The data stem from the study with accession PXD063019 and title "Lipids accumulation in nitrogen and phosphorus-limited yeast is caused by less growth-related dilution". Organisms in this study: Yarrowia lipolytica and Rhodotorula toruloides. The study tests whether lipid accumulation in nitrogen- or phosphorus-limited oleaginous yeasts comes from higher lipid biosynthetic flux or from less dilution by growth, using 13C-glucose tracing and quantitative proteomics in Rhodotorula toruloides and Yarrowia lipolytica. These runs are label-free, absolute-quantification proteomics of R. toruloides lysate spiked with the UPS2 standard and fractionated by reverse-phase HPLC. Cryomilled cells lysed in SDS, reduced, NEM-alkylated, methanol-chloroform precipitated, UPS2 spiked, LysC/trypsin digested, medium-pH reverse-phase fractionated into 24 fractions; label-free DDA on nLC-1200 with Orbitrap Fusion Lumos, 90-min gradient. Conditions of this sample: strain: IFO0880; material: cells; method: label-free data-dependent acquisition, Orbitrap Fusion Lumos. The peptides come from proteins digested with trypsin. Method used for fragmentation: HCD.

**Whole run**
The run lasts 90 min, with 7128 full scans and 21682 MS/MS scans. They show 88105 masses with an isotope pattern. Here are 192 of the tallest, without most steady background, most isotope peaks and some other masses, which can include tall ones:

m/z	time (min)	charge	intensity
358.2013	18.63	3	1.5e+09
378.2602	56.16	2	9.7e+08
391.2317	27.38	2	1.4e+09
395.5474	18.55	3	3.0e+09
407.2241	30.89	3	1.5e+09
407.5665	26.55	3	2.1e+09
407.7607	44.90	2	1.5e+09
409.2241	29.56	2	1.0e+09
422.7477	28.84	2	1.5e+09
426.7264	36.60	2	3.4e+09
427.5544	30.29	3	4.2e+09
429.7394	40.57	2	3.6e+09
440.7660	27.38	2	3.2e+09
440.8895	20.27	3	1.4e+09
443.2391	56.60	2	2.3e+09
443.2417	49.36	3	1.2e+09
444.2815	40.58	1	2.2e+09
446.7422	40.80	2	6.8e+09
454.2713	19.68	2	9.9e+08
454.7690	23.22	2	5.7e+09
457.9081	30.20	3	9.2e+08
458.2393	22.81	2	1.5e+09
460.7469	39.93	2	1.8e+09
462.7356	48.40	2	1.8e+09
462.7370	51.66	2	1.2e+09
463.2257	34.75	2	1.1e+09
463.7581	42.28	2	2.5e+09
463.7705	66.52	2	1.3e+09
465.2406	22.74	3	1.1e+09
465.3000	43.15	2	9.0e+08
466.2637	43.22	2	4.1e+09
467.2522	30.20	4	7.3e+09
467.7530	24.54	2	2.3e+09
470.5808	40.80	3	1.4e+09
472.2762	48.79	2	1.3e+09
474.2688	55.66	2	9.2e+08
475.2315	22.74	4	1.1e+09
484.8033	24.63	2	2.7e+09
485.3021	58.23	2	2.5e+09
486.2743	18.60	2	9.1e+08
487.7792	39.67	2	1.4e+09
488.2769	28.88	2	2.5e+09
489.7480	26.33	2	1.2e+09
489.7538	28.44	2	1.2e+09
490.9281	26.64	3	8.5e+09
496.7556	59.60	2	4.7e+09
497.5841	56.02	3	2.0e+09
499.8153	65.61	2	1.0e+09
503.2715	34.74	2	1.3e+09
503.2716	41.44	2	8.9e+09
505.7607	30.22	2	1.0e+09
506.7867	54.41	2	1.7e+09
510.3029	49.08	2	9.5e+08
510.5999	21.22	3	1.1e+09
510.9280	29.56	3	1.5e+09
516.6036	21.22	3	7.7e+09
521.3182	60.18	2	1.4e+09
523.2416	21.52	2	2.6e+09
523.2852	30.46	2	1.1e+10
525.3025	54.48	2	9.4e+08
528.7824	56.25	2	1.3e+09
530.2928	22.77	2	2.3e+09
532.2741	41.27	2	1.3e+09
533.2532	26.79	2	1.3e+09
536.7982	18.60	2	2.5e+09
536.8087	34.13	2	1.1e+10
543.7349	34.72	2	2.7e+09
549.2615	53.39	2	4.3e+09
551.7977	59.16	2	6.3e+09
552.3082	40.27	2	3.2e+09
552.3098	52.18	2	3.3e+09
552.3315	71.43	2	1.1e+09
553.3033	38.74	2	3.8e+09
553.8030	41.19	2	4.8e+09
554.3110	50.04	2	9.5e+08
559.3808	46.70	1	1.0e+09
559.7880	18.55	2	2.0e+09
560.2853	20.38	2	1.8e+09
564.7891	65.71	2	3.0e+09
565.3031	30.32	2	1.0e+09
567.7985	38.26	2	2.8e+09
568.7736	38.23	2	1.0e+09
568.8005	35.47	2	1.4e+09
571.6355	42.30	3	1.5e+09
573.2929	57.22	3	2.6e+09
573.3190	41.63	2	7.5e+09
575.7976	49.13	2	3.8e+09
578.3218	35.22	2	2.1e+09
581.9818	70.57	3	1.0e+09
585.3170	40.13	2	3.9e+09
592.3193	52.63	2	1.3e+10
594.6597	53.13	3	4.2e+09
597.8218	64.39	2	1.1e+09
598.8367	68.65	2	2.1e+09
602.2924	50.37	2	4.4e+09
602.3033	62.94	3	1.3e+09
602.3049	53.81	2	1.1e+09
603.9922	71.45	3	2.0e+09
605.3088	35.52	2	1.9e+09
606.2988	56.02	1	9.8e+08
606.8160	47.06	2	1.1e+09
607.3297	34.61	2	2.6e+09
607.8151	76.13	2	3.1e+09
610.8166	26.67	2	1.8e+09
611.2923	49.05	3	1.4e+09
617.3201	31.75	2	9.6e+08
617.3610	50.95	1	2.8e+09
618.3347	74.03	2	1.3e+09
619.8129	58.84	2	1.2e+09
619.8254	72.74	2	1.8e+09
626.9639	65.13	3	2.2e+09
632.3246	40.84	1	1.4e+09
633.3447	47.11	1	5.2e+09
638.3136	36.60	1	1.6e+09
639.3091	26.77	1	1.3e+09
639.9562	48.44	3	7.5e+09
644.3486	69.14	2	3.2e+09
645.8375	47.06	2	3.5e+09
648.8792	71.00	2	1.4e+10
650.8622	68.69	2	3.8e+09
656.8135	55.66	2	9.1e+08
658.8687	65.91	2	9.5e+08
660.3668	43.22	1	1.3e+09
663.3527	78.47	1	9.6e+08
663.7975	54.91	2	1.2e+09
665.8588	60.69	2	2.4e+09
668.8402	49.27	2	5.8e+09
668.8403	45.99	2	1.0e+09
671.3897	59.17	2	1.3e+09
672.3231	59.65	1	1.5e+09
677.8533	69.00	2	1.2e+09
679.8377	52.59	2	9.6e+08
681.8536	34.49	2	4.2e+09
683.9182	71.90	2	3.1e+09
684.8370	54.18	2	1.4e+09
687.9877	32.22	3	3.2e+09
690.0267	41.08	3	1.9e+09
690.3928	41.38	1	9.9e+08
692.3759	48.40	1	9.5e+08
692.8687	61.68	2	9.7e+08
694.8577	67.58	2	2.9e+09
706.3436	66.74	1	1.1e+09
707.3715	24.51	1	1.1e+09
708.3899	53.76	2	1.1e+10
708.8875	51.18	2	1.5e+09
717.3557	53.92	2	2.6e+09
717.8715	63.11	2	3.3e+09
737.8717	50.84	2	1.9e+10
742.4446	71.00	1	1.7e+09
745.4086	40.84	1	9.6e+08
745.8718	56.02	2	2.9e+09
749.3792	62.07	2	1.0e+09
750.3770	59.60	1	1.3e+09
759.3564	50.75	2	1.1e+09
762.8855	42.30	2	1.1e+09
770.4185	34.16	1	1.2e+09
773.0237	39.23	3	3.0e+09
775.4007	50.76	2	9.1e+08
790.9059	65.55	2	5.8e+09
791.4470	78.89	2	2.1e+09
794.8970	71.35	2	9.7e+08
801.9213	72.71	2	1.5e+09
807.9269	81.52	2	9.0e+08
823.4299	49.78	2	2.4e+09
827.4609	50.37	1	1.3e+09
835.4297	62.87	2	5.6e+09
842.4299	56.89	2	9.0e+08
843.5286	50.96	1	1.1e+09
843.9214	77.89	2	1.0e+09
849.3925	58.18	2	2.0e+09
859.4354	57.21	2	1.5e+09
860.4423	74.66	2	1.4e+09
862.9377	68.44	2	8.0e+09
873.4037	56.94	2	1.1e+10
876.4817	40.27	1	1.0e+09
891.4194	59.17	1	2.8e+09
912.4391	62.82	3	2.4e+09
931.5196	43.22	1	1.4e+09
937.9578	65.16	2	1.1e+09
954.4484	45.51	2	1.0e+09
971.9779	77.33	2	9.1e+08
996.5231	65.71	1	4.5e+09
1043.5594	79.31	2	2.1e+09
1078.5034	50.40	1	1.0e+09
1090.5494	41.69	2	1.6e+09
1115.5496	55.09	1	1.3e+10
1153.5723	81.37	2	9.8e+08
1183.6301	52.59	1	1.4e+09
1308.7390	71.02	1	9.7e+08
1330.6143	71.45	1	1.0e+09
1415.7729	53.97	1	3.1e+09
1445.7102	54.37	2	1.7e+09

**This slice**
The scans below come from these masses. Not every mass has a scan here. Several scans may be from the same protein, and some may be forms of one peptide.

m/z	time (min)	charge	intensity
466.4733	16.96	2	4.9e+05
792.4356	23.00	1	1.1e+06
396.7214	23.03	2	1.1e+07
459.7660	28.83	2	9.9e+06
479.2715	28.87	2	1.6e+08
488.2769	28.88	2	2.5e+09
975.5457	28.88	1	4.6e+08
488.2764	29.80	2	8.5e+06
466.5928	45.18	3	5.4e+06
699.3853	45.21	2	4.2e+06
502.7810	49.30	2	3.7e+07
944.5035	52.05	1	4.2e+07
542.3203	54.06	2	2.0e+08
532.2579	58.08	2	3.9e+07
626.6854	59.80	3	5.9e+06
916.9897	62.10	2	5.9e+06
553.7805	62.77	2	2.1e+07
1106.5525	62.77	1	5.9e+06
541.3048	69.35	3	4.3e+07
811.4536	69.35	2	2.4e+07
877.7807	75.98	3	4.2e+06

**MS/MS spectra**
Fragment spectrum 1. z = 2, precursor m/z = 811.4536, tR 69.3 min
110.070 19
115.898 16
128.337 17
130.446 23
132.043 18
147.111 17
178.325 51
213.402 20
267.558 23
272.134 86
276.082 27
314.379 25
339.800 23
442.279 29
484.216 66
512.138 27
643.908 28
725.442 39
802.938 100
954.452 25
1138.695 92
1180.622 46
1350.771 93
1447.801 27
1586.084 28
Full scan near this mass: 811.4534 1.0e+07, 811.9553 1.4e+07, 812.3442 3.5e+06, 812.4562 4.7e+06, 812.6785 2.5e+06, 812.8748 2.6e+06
Peaks accounted for: 442.279 is y4; 1138.695 is y11; 1350.771 is y13 +PD; 272.134 is b2 +RD; 484.216 is b4 +PD; 954.452 is b9; 1180.622 is b11 +IL; 1447.801 is b14 +PIG; 802.938 is precursor-17(2+)
Top hit: RDPDSNGLVILPIGR [0.90]

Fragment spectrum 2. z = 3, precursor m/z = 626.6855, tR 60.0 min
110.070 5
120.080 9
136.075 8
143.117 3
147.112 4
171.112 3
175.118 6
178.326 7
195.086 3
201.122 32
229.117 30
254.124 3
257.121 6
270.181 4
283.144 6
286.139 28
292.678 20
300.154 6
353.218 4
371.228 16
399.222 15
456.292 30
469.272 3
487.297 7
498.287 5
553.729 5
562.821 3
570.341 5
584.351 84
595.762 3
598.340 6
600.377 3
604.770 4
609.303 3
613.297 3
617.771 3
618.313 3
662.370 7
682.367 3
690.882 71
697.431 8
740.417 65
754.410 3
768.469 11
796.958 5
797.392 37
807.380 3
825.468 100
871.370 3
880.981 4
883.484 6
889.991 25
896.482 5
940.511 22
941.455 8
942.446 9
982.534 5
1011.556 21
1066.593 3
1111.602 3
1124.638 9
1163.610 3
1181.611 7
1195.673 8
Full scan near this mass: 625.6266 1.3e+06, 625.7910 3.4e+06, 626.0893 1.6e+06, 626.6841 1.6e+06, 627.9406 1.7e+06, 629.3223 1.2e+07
Peaks accounted for: 147.112 is y1 +K; 487.297 is y4 +PSR; 584.351 is y5 +P; 292.678 is y5(2+); 697.431 is y6 +L; 768.469 is y7 +A; 940.511 is y9 +GD; 1011.556 is y10 +A; 1124.638 is y11 +L; 562.821 is y11(2+); 1195.673 is y12 +A; 598.340 is y12(2+); 662.370 is y13(2+) +Q; 690.882 is y14(2+) +G; 740.417 is y15(2+) +V; 796.958 is y16(2+) +L; 825.468 is y17(2+) +G; 889.991 is y18(2+) +E; 229.117 is b2 +VE; 286.139 is b3 +G; 399.222 is b4 +L; 498.287 is b5 +V; 754.410 is b8 +GQA; 1181.611 is b13; 682.367 is y14-17(2+); 880.981 is y18-18(2+); 1163.610 is b13-18; 201.122 is a2; 371.228 is a4; 143.117 is internal GL-28; 171.112 is internal GL; 257.121 is internal GQA; 270.181 is internal GLV; 300.154 is internal EGL
Top hit: VEGLVGQALAGDALPPSRK [0.99]

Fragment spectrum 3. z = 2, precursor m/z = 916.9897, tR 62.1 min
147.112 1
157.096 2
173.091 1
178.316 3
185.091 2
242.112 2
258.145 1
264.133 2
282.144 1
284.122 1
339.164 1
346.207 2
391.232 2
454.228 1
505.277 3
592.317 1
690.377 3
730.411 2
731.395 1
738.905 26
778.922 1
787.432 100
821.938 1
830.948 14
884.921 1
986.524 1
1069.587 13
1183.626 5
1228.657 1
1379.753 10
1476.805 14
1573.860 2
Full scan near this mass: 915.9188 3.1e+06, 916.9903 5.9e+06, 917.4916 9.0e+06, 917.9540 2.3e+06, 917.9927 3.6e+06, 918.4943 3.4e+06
Peaks accounted for: 147.112 is y1 +K; 346.207 is y3 +AQ; 730.411 is y7; 1069.587 is y10 +PEL; 1183.626 is y11 +N; 592.317 is y11(2+); 1379.753 is y13 +PV; 690.377 is y13(2+); 1476.805 is y14 +P; 738.905 is y14(2+); 1573.860 is y15 +P; 787.432 is y15(2+); 830.948 is y16(2+) +S; 173.091 is b2 +TA; 454.228 is b5 +SPP; 258.145 is y2-17; 778.922 is y15-17(2+); 821.938 is y16-18(2+); 242.112 is b3-18; 339.164 is b4-18; 157.096 is internal SP-28; 185.091 is internal SP; 264.133 is internal SPP-18; 282.144 is internal SPP; 391.232 is internal PPPV; 505.277 is internal PPPVN
Top hit: TASPPPVNPELAALEAQK [0.99]

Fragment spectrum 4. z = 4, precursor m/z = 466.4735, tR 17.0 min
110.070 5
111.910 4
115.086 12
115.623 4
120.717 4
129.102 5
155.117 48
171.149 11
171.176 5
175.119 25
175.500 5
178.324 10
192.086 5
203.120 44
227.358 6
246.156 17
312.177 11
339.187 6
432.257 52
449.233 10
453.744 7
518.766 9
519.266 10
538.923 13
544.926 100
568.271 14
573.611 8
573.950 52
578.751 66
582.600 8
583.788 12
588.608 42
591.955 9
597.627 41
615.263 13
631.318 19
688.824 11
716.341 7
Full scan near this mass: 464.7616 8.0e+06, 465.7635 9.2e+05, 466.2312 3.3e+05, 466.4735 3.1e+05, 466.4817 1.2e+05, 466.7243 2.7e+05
Peaks accounted for: none
Top hit: no reliable match

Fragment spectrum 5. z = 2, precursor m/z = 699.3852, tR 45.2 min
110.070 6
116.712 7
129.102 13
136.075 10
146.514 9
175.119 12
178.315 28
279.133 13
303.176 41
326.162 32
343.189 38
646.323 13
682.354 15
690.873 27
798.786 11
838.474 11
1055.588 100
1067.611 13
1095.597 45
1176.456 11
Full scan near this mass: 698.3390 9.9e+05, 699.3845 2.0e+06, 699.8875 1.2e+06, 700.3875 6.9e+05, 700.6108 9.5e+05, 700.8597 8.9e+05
Peaks accounted for: 175.119 is y1 +R; 303.176 is y2 +Q; 1055.588 is y10; 343.189 is b2 +WR; 1095.597 is b10; 326.162 is b2-17; 690.873 is precursor-17(2+)
Top hit: WRPLITAGAEQR [0.90]

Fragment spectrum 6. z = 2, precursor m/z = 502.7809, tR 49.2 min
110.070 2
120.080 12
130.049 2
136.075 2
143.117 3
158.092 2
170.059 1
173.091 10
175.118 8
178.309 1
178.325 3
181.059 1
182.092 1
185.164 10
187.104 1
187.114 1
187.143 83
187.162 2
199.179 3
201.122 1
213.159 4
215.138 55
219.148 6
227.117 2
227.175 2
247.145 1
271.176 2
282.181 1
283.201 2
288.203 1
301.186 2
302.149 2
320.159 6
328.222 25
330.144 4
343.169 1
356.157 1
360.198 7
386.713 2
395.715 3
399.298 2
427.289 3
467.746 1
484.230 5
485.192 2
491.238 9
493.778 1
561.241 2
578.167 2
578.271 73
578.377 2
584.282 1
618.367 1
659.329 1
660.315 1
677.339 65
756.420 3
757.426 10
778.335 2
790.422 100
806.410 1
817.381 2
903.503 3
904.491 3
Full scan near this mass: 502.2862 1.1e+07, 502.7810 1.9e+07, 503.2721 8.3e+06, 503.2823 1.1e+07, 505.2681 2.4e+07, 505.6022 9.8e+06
Peaks accounted for: 175.118 is y1 +R; 360.198 is y3 +GQ; 491.238 is y4 +M; 578.271 is y5 +S; 677.339 is y6 +V; 790.422 is y7 +L; 395.715 is y7(2+); 903.503 is y8 +L; 215.138 is b2 +TL; 328.222 is b3 +L; 427.289 is b4 +V; 158.092 is y1-17; 343.169 is y3-17; 561.241 is y5-17; 659.329 is y6-18; 660.315 is y6-17; 386.713 is y7-18(2+); 187.143 is a2; 399.298 is a4; 493.778 is precursor-18(2+); 185.164 is internal LV-28; 199.179 is internal LL-28; 213.159 is internal LV; 227.175 is internal LL
Top hit: TLLVSMGQR [0.99]

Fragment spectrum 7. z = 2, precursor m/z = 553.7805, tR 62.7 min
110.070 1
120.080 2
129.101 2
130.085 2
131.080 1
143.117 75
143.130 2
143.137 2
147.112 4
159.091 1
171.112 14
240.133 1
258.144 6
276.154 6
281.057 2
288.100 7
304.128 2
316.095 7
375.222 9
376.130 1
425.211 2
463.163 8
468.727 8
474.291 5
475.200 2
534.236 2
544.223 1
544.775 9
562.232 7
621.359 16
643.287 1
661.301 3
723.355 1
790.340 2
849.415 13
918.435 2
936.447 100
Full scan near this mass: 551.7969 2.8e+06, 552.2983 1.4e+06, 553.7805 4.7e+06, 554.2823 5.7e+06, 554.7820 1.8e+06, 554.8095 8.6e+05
Peaks accounted for: 147.112 is y1 +K; 276.154 is y2 +E; 375.222 is y3 +V; 474.291 is y4 +V; 621.359 is y5 +F; 849.415 is y6 +C(+125.05); 425.211 is y6(2+); 936.447 is y7 +S; 468.727 is y7(2+); 171.112 is b2 +GI; 258.144 is b3 +S; 129.101 is y1-18; 130.085 is y1-17; 918.435 is y7-18; 240.133 is b3-18; 143.117 is a2; 544.775 is precursor-18(2+); 288.100 is internal SC(+125.05)-28; 316.095 is internal SC(+125.05); 376.130 is internal C(+125.05)F; 463.163 is internal SC(+125.05)F; 475.200 is internal C(+125.05)FV; 562.232 is internal SC(+125.05)FV; 120.080 is imm F
Top hit: GISC(+125.05)FVVEK [0.99]

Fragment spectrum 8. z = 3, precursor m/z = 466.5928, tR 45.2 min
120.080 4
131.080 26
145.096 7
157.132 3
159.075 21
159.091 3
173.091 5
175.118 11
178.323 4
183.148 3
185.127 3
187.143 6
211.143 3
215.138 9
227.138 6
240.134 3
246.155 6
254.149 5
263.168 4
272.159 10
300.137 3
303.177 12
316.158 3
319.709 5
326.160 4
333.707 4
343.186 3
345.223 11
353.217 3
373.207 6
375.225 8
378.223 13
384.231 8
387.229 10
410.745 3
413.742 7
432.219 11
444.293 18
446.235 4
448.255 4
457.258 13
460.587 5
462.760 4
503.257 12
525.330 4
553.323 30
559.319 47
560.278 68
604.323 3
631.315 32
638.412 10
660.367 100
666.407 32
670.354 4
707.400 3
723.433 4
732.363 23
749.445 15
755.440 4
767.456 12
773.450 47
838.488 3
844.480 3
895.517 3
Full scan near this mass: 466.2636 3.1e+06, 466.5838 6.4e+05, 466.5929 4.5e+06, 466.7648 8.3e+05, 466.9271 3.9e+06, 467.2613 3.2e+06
Same neutral mass as scan 5, in a different charge state and at about the same time. Shared peaks include that scan's b2, y1 and y2.
Peaks accounted for: 175.118 is y1 +R; 303.177 is y2 +Q; 432.219 is y3 +E; 503.257 is y4 +A; 560.278 is y5 +G; 631.315 is y6 +A; 316.158 is y6(2+); 732.363 is y7 +T; 343.186 is b2 +WR; 553.323 is b4 +PL; 666.407 is b5 +I; 333.707 is b5(2+); 767.456 is b6 +T; 384.231 is b6(2+); 838.488 is b7 +A; 895.517 is b8 +G; 448.255 is b8(2+); 326.160 is b2-17; 749.445 is b6-18; 375.225 is b6-18(2+); 410.745 is b7-18(2+); 525.330 is a4; 638.412 is a5; 460.587 is precursor-18(3+); 145.096 is internal TA-28; 173.091 is internal TA; 183.148 is internal PL-28; 187.143 is internal IT-28; 211.143 is internal PL; 215.138 is internal IT; 159.091 is imm W
Top hit: WRPLITAGAEQR [0.99]

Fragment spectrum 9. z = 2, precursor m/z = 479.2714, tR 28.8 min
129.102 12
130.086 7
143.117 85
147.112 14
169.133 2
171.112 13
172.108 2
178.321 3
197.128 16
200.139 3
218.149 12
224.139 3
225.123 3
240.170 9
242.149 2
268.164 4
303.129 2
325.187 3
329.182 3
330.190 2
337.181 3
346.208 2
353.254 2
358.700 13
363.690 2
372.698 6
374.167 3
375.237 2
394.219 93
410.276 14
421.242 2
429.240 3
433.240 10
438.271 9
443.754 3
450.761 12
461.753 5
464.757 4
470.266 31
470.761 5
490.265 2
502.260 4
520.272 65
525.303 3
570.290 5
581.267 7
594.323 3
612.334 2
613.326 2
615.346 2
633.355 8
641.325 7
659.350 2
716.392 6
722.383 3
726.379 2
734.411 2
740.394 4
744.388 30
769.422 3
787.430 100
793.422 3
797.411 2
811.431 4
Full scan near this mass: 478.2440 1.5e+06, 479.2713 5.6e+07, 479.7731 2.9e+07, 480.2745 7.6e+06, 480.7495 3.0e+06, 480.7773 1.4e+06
Peaks accounted for: 147.112 is y1 +K; 218.149 is y2 +A; 346.208 is y3 +Q; 433.240 is y4 +S; 520.272 is y5 +S; 633.355 is y6 +I; 716.392 is y7 +T(-18.01); 358.700 is y7(2+); 787.430 is y8 +A; 394.219 is y8(2+); 450.761 is y9(2+) +L; 171.112 is b2 +GL; 242.149 is b3 +A; 325.187 is b4 +T(-18.01); 438.271 is b5 +I; 525.303 is b6 +S; 612.334 is b7 +S; 740.394 is b8 +Q; 811.431 is b9 +A; 129.102 is y1-18; 130.086 is y1-17; 200.139 is y2-18; 329.182 is y3-17; 502.260 is y5-18; 615.346 is y6-18; 769.422 is y8-18; 224.139 is b3-18; 594.323 is b7-18; 722.383 is b8-18; 793.422 is b9-18; 143.117 is a2; 410.276 is a5; 470.266 is precursor-18(2+); 470.761 is precursor-17(2+); 169.133 is internal T(-18.01)I-28; 197.128 is internal T(-18.01)I; 268.164 is internal LAT(-18.01); 303.129 is internal SSQ; 374.167 is internal SSQA
Top hit: GLAT(-18.01)ISSQAK [0.90]

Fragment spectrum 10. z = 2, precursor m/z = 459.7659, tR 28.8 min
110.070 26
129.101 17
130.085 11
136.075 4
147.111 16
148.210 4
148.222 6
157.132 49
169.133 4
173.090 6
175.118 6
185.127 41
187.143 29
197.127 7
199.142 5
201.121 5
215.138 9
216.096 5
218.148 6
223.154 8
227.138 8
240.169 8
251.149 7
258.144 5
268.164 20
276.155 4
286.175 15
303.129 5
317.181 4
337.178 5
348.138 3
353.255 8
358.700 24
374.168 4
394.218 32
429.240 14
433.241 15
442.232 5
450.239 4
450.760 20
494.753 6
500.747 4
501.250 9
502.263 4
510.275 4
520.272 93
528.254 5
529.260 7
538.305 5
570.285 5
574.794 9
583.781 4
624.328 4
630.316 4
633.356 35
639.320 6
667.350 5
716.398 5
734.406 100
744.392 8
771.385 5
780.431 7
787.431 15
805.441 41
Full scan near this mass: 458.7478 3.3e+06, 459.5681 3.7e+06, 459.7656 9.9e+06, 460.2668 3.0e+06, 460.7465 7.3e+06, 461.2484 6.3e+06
Against scan 9, the neutral mass is about 39.01 Da lighter. The peaks in common include scan 9's y1, y2, y4, y5 and y6. Moved by the same mass: that scan's b4 to 286.175 (b3 here).
Peaks accounted for: 147.111 is y1 +K; 218.148 is y2 +A; 433.241 is y4 +SQ; 520.272 is y5 +S; 633.356 is y6 +I; 317.181 is y6(2+); 734.406 is y7 +T; 805.441 is y8 +A; 185.127 is b2 +LA; 286.175 is b3 +T; 129.101 is y1-18; 130.085 is y1-17; 201.121 is y2-17; 502.263 is y5-18; 716.398 is y7-18; 358.700 is y7-18(2+); 787.431 is y8-18; 394.218 is y8-18(2+); 268.164 is b3-18; 157.132 is a2; 450.760 is precursor-18(2+); 173.090 is internal AT; 187.143 is internal TI-28; 197.127 is internal TI-18; 215.138 is internal TI; 216.096 is internal SQ; 303.129 is internal SSQ; 374.168 is internal SSQA
Top hit: LATISSQAK [0.99]

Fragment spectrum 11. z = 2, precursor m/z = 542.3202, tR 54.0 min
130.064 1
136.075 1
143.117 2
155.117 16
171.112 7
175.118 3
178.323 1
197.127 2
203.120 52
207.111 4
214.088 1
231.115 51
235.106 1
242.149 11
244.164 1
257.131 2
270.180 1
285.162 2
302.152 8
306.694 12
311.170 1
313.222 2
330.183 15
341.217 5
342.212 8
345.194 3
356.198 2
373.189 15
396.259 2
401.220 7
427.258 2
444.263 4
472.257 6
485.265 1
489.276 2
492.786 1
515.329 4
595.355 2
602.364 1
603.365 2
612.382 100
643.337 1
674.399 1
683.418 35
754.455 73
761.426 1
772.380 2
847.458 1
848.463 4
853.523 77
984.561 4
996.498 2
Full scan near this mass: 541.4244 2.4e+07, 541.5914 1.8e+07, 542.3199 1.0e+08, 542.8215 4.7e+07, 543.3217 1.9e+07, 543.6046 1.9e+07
Peaks accounted for: 175.118 is y1 +R; 515.329 is y5; 612.382 is y6 +P; 306.694 is y6(2+); 683.418 is y7 +A; 342.212 is y7(2+); 754.455 is y8 +A; 853.523 is y9 +V; 984.561 is y10 +M; 492.786 is y10(2+); 231.115 is b2 +VM; 330.183 is b3 +V; 401.220 is b4 +A; 472.257 is b5 +A; 595.355 is y6-17; 203.120 is a2; 444.263 is a5; 143.117 is internal VA-28; 171.112 is internal VA; 242.149 is internal VAA; 302.152 is internal MVA; 341.217 is internal GALV; 373.189 is internal MVAA
Top hit: VMVAAPGALVR [0.99]

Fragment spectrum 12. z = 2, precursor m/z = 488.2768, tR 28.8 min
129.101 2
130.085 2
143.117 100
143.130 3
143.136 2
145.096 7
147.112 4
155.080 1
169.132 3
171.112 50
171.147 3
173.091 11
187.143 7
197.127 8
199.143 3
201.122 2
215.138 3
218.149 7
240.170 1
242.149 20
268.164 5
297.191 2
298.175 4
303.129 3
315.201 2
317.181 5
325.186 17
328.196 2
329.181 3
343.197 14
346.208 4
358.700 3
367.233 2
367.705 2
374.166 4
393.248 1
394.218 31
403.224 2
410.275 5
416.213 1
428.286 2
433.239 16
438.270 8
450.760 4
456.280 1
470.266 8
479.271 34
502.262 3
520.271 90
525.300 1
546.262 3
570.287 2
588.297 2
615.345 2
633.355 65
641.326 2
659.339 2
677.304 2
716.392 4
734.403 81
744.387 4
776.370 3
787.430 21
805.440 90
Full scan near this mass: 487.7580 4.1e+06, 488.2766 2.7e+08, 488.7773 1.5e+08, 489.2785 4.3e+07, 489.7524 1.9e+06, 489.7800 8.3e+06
Against scan 9, this peptide measures about 18.01 Da heavier. Recurring here: that scan's b2, b3, y1, y2, y3, y4, y5 and y6. Moved by the same mass, divided by the ion's charge: that scan's b4 to 343.197, b5 to 456.280, y7 to 734.403, y7(2+) to 367.705, y8 to 805.440.
Peaks accounted for: 147.112 is y1 +K; 218.149 is y2 +A; 346.208 is y3 +Q; 433.239 is y4 +S; 520.271 is y5 +S; 633.355 is y6 +I; 317.181 is y6(2+); 734.403 is y7 +T; 367.705 is y7(2+); 805.440 is y8 +A; 403.224 is y8(2+); 171.112 is b2 +GL; 242.149 is b3 +A; 343.197 is b4 +T; 456.280 is b5 +I; 129.101 is y1-18; 130.085 is y1-17; 201.122 is y2-17; 328.196 is y3-18; 329.181 is y3-17; 416.213 is y4-17; 502.262 is y5-18; 615.345 is y6-18; 716.392 is y7-18; 358.700 is y7-18(2+); 787.430 is y8-18; 394.218 is y8-18(2+); 450.760 is y9-18(2+); 325.186 is b4-18; 438.270 is b5-18; 525.300 is b6-18; 143.117 is a2; 315.201 is a4; 428.286 is a5; 479.271 is precursor-18(2+); 145.096 is internal AT-28; 155.080 is internal AT-18; 173.091 is internal AT; 187.143 is internal TI-28; 197.127 is internal TI-18; 215.138 is internal TI; 303.129 is internal SSQ; 374.166 is internal SSQA
Top hit: GLATISSQAK [0.99]

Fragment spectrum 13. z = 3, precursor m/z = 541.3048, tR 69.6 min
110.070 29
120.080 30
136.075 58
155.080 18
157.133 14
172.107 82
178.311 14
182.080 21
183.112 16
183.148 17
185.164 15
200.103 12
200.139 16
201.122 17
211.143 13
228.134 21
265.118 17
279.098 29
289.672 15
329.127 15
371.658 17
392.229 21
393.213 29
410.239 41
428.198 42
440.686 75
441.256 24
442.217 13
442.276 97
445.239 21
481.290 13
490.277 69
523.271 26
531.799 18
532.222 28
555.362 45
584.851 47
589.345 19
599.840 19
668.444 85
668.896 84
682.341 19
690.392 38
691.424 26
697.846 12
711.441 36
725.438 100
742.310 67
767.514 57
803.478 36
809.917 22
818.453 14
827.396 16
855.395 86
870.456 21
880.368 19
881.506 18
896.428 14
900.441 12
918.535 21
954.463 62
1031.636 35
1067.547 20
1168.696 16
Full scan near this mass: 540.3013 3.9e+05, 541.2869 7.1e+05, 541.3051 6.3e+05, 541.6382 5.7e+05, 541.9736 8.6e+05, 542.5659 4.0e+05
Peaks accounted for: 442.276 is y4; 555.362 is y5 +L; 668.444 is y6 +I; 767.514 is y7 +V; 742.310 is b7; 371.658 is b7(2+); 855.395 is b8 +L; 428.198 is b8(2+); 954.463 is b9 +V; 1067.547 is b10 +I; 827.396 is a8
Top hit: RDPDSNGLVILPIGR [0.90]

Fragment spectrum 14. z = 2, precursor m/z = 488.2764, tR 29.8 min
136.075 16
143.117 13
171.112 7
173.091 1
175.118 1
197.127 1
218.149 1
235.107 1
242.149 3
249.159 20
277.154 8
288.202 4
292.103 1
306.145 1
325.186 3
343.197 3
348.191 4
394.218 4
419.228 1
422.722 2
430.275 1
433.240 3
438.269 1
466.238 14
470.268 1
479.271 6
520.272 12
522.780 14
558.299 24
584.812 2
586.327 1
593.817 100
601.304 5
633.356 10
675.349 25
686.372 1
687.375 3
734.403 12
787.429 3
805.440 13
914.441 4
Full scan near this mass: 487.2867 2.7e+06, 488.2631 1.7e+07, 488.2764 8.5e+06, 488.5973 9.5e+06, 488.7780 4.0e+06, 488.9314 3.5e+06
The same precursor as scan 12. The peaks in common include that scan's b3, b4, y2, y4, y5, y6, y7 and y8.
Peaks accounted for: 218.149 is y2 +AK; 433.240 is y4 +SQ; 520.272 is y5 +S; 633.356 is y6 +I; 734.403 is y7 +T; 805.440 is y8 +A; 171.112 is b2 +GL; 242.149 is b3 +A; 343.197 is b4 +T; 787.429 is y8-18; 394.218 is y8-18(2+); 325.186 is b4-18; 438.269 is b5-18; 143.117 is a2; 479.271 is precursor-18(2+)
Top hit: GLATISSQAK [0.99]

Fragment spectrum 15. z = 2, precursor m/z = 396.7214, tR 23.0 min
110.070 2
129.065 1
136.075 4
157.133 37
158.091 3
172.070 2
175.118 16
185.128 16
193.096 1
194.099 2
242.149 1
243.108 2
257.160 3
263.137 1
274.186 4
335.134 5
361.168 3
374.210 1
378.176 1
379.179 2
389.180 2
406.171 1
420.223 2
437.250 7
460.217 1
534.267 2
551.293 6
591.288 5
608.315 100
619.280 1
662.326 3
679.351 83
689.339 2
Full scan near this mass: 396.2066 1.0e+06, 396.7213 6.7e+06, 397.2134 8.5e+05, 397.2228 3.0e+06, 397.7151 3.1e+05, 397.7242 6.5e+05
Peaks accounted for: 175.118 is y1 +R; 274.186 is y2 +V; 437.250 is y3 +Y; 551.293 is y4 +N; 608.315 is y5 +G; 679.351 is y6 +A; 185.128 is b2 +LA; 242.149 is b3 +G; 158.091 is y1-17; 257.160 is y2-17; 420.223 is y3-17; 534.267 is y4-17; 591.288 is y5-17; 662.326 is y6-17; 157.133 is a2; 129.065 is internal AG; 172.070 is internal GN; 243.108 is internal AGN; 263.137 is internal YV; 335.134 is internal GNY; 406.171 is internal AGNY; 136.075 is imm Y
Top hit: LAGNYVR [0.99]

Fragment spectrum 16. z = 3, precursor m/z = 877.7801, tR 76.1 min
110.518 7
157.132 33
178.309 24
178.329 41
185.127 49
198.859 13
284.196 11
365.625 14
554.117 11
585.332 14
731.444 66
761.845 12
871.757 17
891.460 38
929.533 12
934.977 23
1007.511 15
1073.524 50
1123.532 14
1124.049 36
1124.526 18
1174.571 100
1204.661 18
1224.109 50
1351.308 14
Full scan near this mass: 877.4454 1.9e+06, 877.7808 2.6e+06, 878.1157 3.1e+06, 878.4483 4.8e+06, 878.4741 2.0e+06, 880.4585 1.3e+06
Peaks accounted for: 731.444 is y6; 1204.661 is y11; 891.460 is y16(2+); 934.977 is y17(2+) +S; 1073.524 is y19(2+) +NY; 1124.049 is y20(2+) +T; 1174.571 is y21(2+) +T; 1224.109 is y22(2+) +V; 185.127 is b2 +AL; 284.196 is b3 +V; 1007.511 is y18-18(2+); 157.132 is a2
Top hit: ALVTTNYSPEHDVSGITDPFLQVK [0.90]

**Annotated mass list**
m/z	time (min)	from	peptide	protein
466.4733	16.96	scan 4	unassigned	-
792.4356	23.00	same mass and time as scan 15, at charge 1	LAGNYVR	AP-1 complex subunit gamma (A0A0K3CII3)
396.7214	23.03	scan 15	LAGNYVR	AP-1 complex subunit gamma (A0A0K3CII3)
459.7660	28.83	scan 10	LATISSQAK	Acetyltransferase component of pyruvate dehydrogenase complex (A0A061B0V2)
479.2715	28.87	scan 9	GLAT(-18.01)ISSQAK	Acetyltransferase component of pyruvate dehydrogenase complex (A0A061B0V2)
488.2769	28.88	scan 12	GLATISSQAK	Acetyltransferase component of pyruvate dehydrogenase complex (A0A061B0V2)
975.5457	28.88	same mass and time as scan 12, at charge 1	GLATISSQAK	Acetyltransferase component of pyruvate dehydrogenase complex (A0A061B0V2)
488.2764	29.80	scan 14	GLATISSQAK	Acetyltransferase component of pyruvate dehydrogenase complex (A0A061B0V2)
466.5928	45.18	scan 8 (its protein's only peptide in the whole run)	WRPLITAGAEQR	DDT domain-containing protein (A0A2T0AD58) (rests on one peptide)
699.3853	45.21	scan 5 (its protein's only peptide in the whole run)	WRPLITAGAEQR	DDT domain-containing protein (A0A2T0AD58) (rests on one peptide)
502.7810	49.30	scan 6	TLLVSMGQR	Putative ribosomal protein (A0A0K3CI39)
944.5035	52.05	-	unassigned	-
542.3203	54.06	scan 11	VMVAAPGALVR	AP-1 complex subunit gamma (A0A0K3CII3)
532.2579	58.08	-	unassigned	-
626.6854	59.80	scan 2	VEGLVGQALAGDALPPSRK	Putative ribosomal protein (A0A0K3CI39)
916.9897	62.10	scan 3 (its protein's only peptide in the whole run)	TASPPPVNPELAALEAQK	BY PROTMAP: gi|342318908|gb|EGU10864.1| RNA binding protein [Rhodotorula glutinis ATCC 204091] (A0A0K3CPZ8) (rests on one peptide)
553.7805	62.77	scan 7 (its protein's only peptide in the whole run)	GISC(+125.05)FVVEK	Short/branched chain specific acyl-CoA dehydrogenase, mitochondrial (A0A061B1K7) (rests on one peptide)
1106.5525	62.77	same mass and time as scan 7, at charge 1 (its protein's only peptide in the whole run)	GISC(+125.05)FVVEK	Short/branched chain specific acyl-CoA dehydrogenase, mitochondrial (A0A061B1K7) (rests on one peptide)
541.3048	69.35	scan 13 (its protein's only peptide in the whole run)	RDPDSNGLVILPIGR	WHIM1 domain-containing protein (A0A0K3CF73) (rests on one peptide)
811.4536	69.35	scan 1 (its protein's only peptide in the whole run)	RDPDSNGLVILPIGR	WHIM1 domain-containing protein (A0A0K3CF73) (rests on one peptide)
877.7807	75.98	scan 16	ALVTTNYSPEHDVSGITDPFLQVK	AP-1 complex subunit gamma (A0A0K3CII3)

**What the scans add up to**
- Scans 2 and 6: 2 peptides of Putative ribosomal protein (FGENESH: predicted gene_10.2, A0A0K3CI39). These scans cover residues 680-698 and 834-842 of its 1298 residues.
- Scans 9, 10, 12 and 14: 2 peptides of Acetyltransferase component of pyruvate dehydrogenase complex (RHTO0S_08e01816g, A0A061B0V2). These scans cover residues 463-472 of its 578 residues.
- Scans 11, 15 and 16: 3 peptides of AP-1 complex subunit gamma (FGENESH: predicted gene_10.167, A0A0K3CII3). These scans cover residues 223-246, 426-432 and 809-819 of its 849 residues.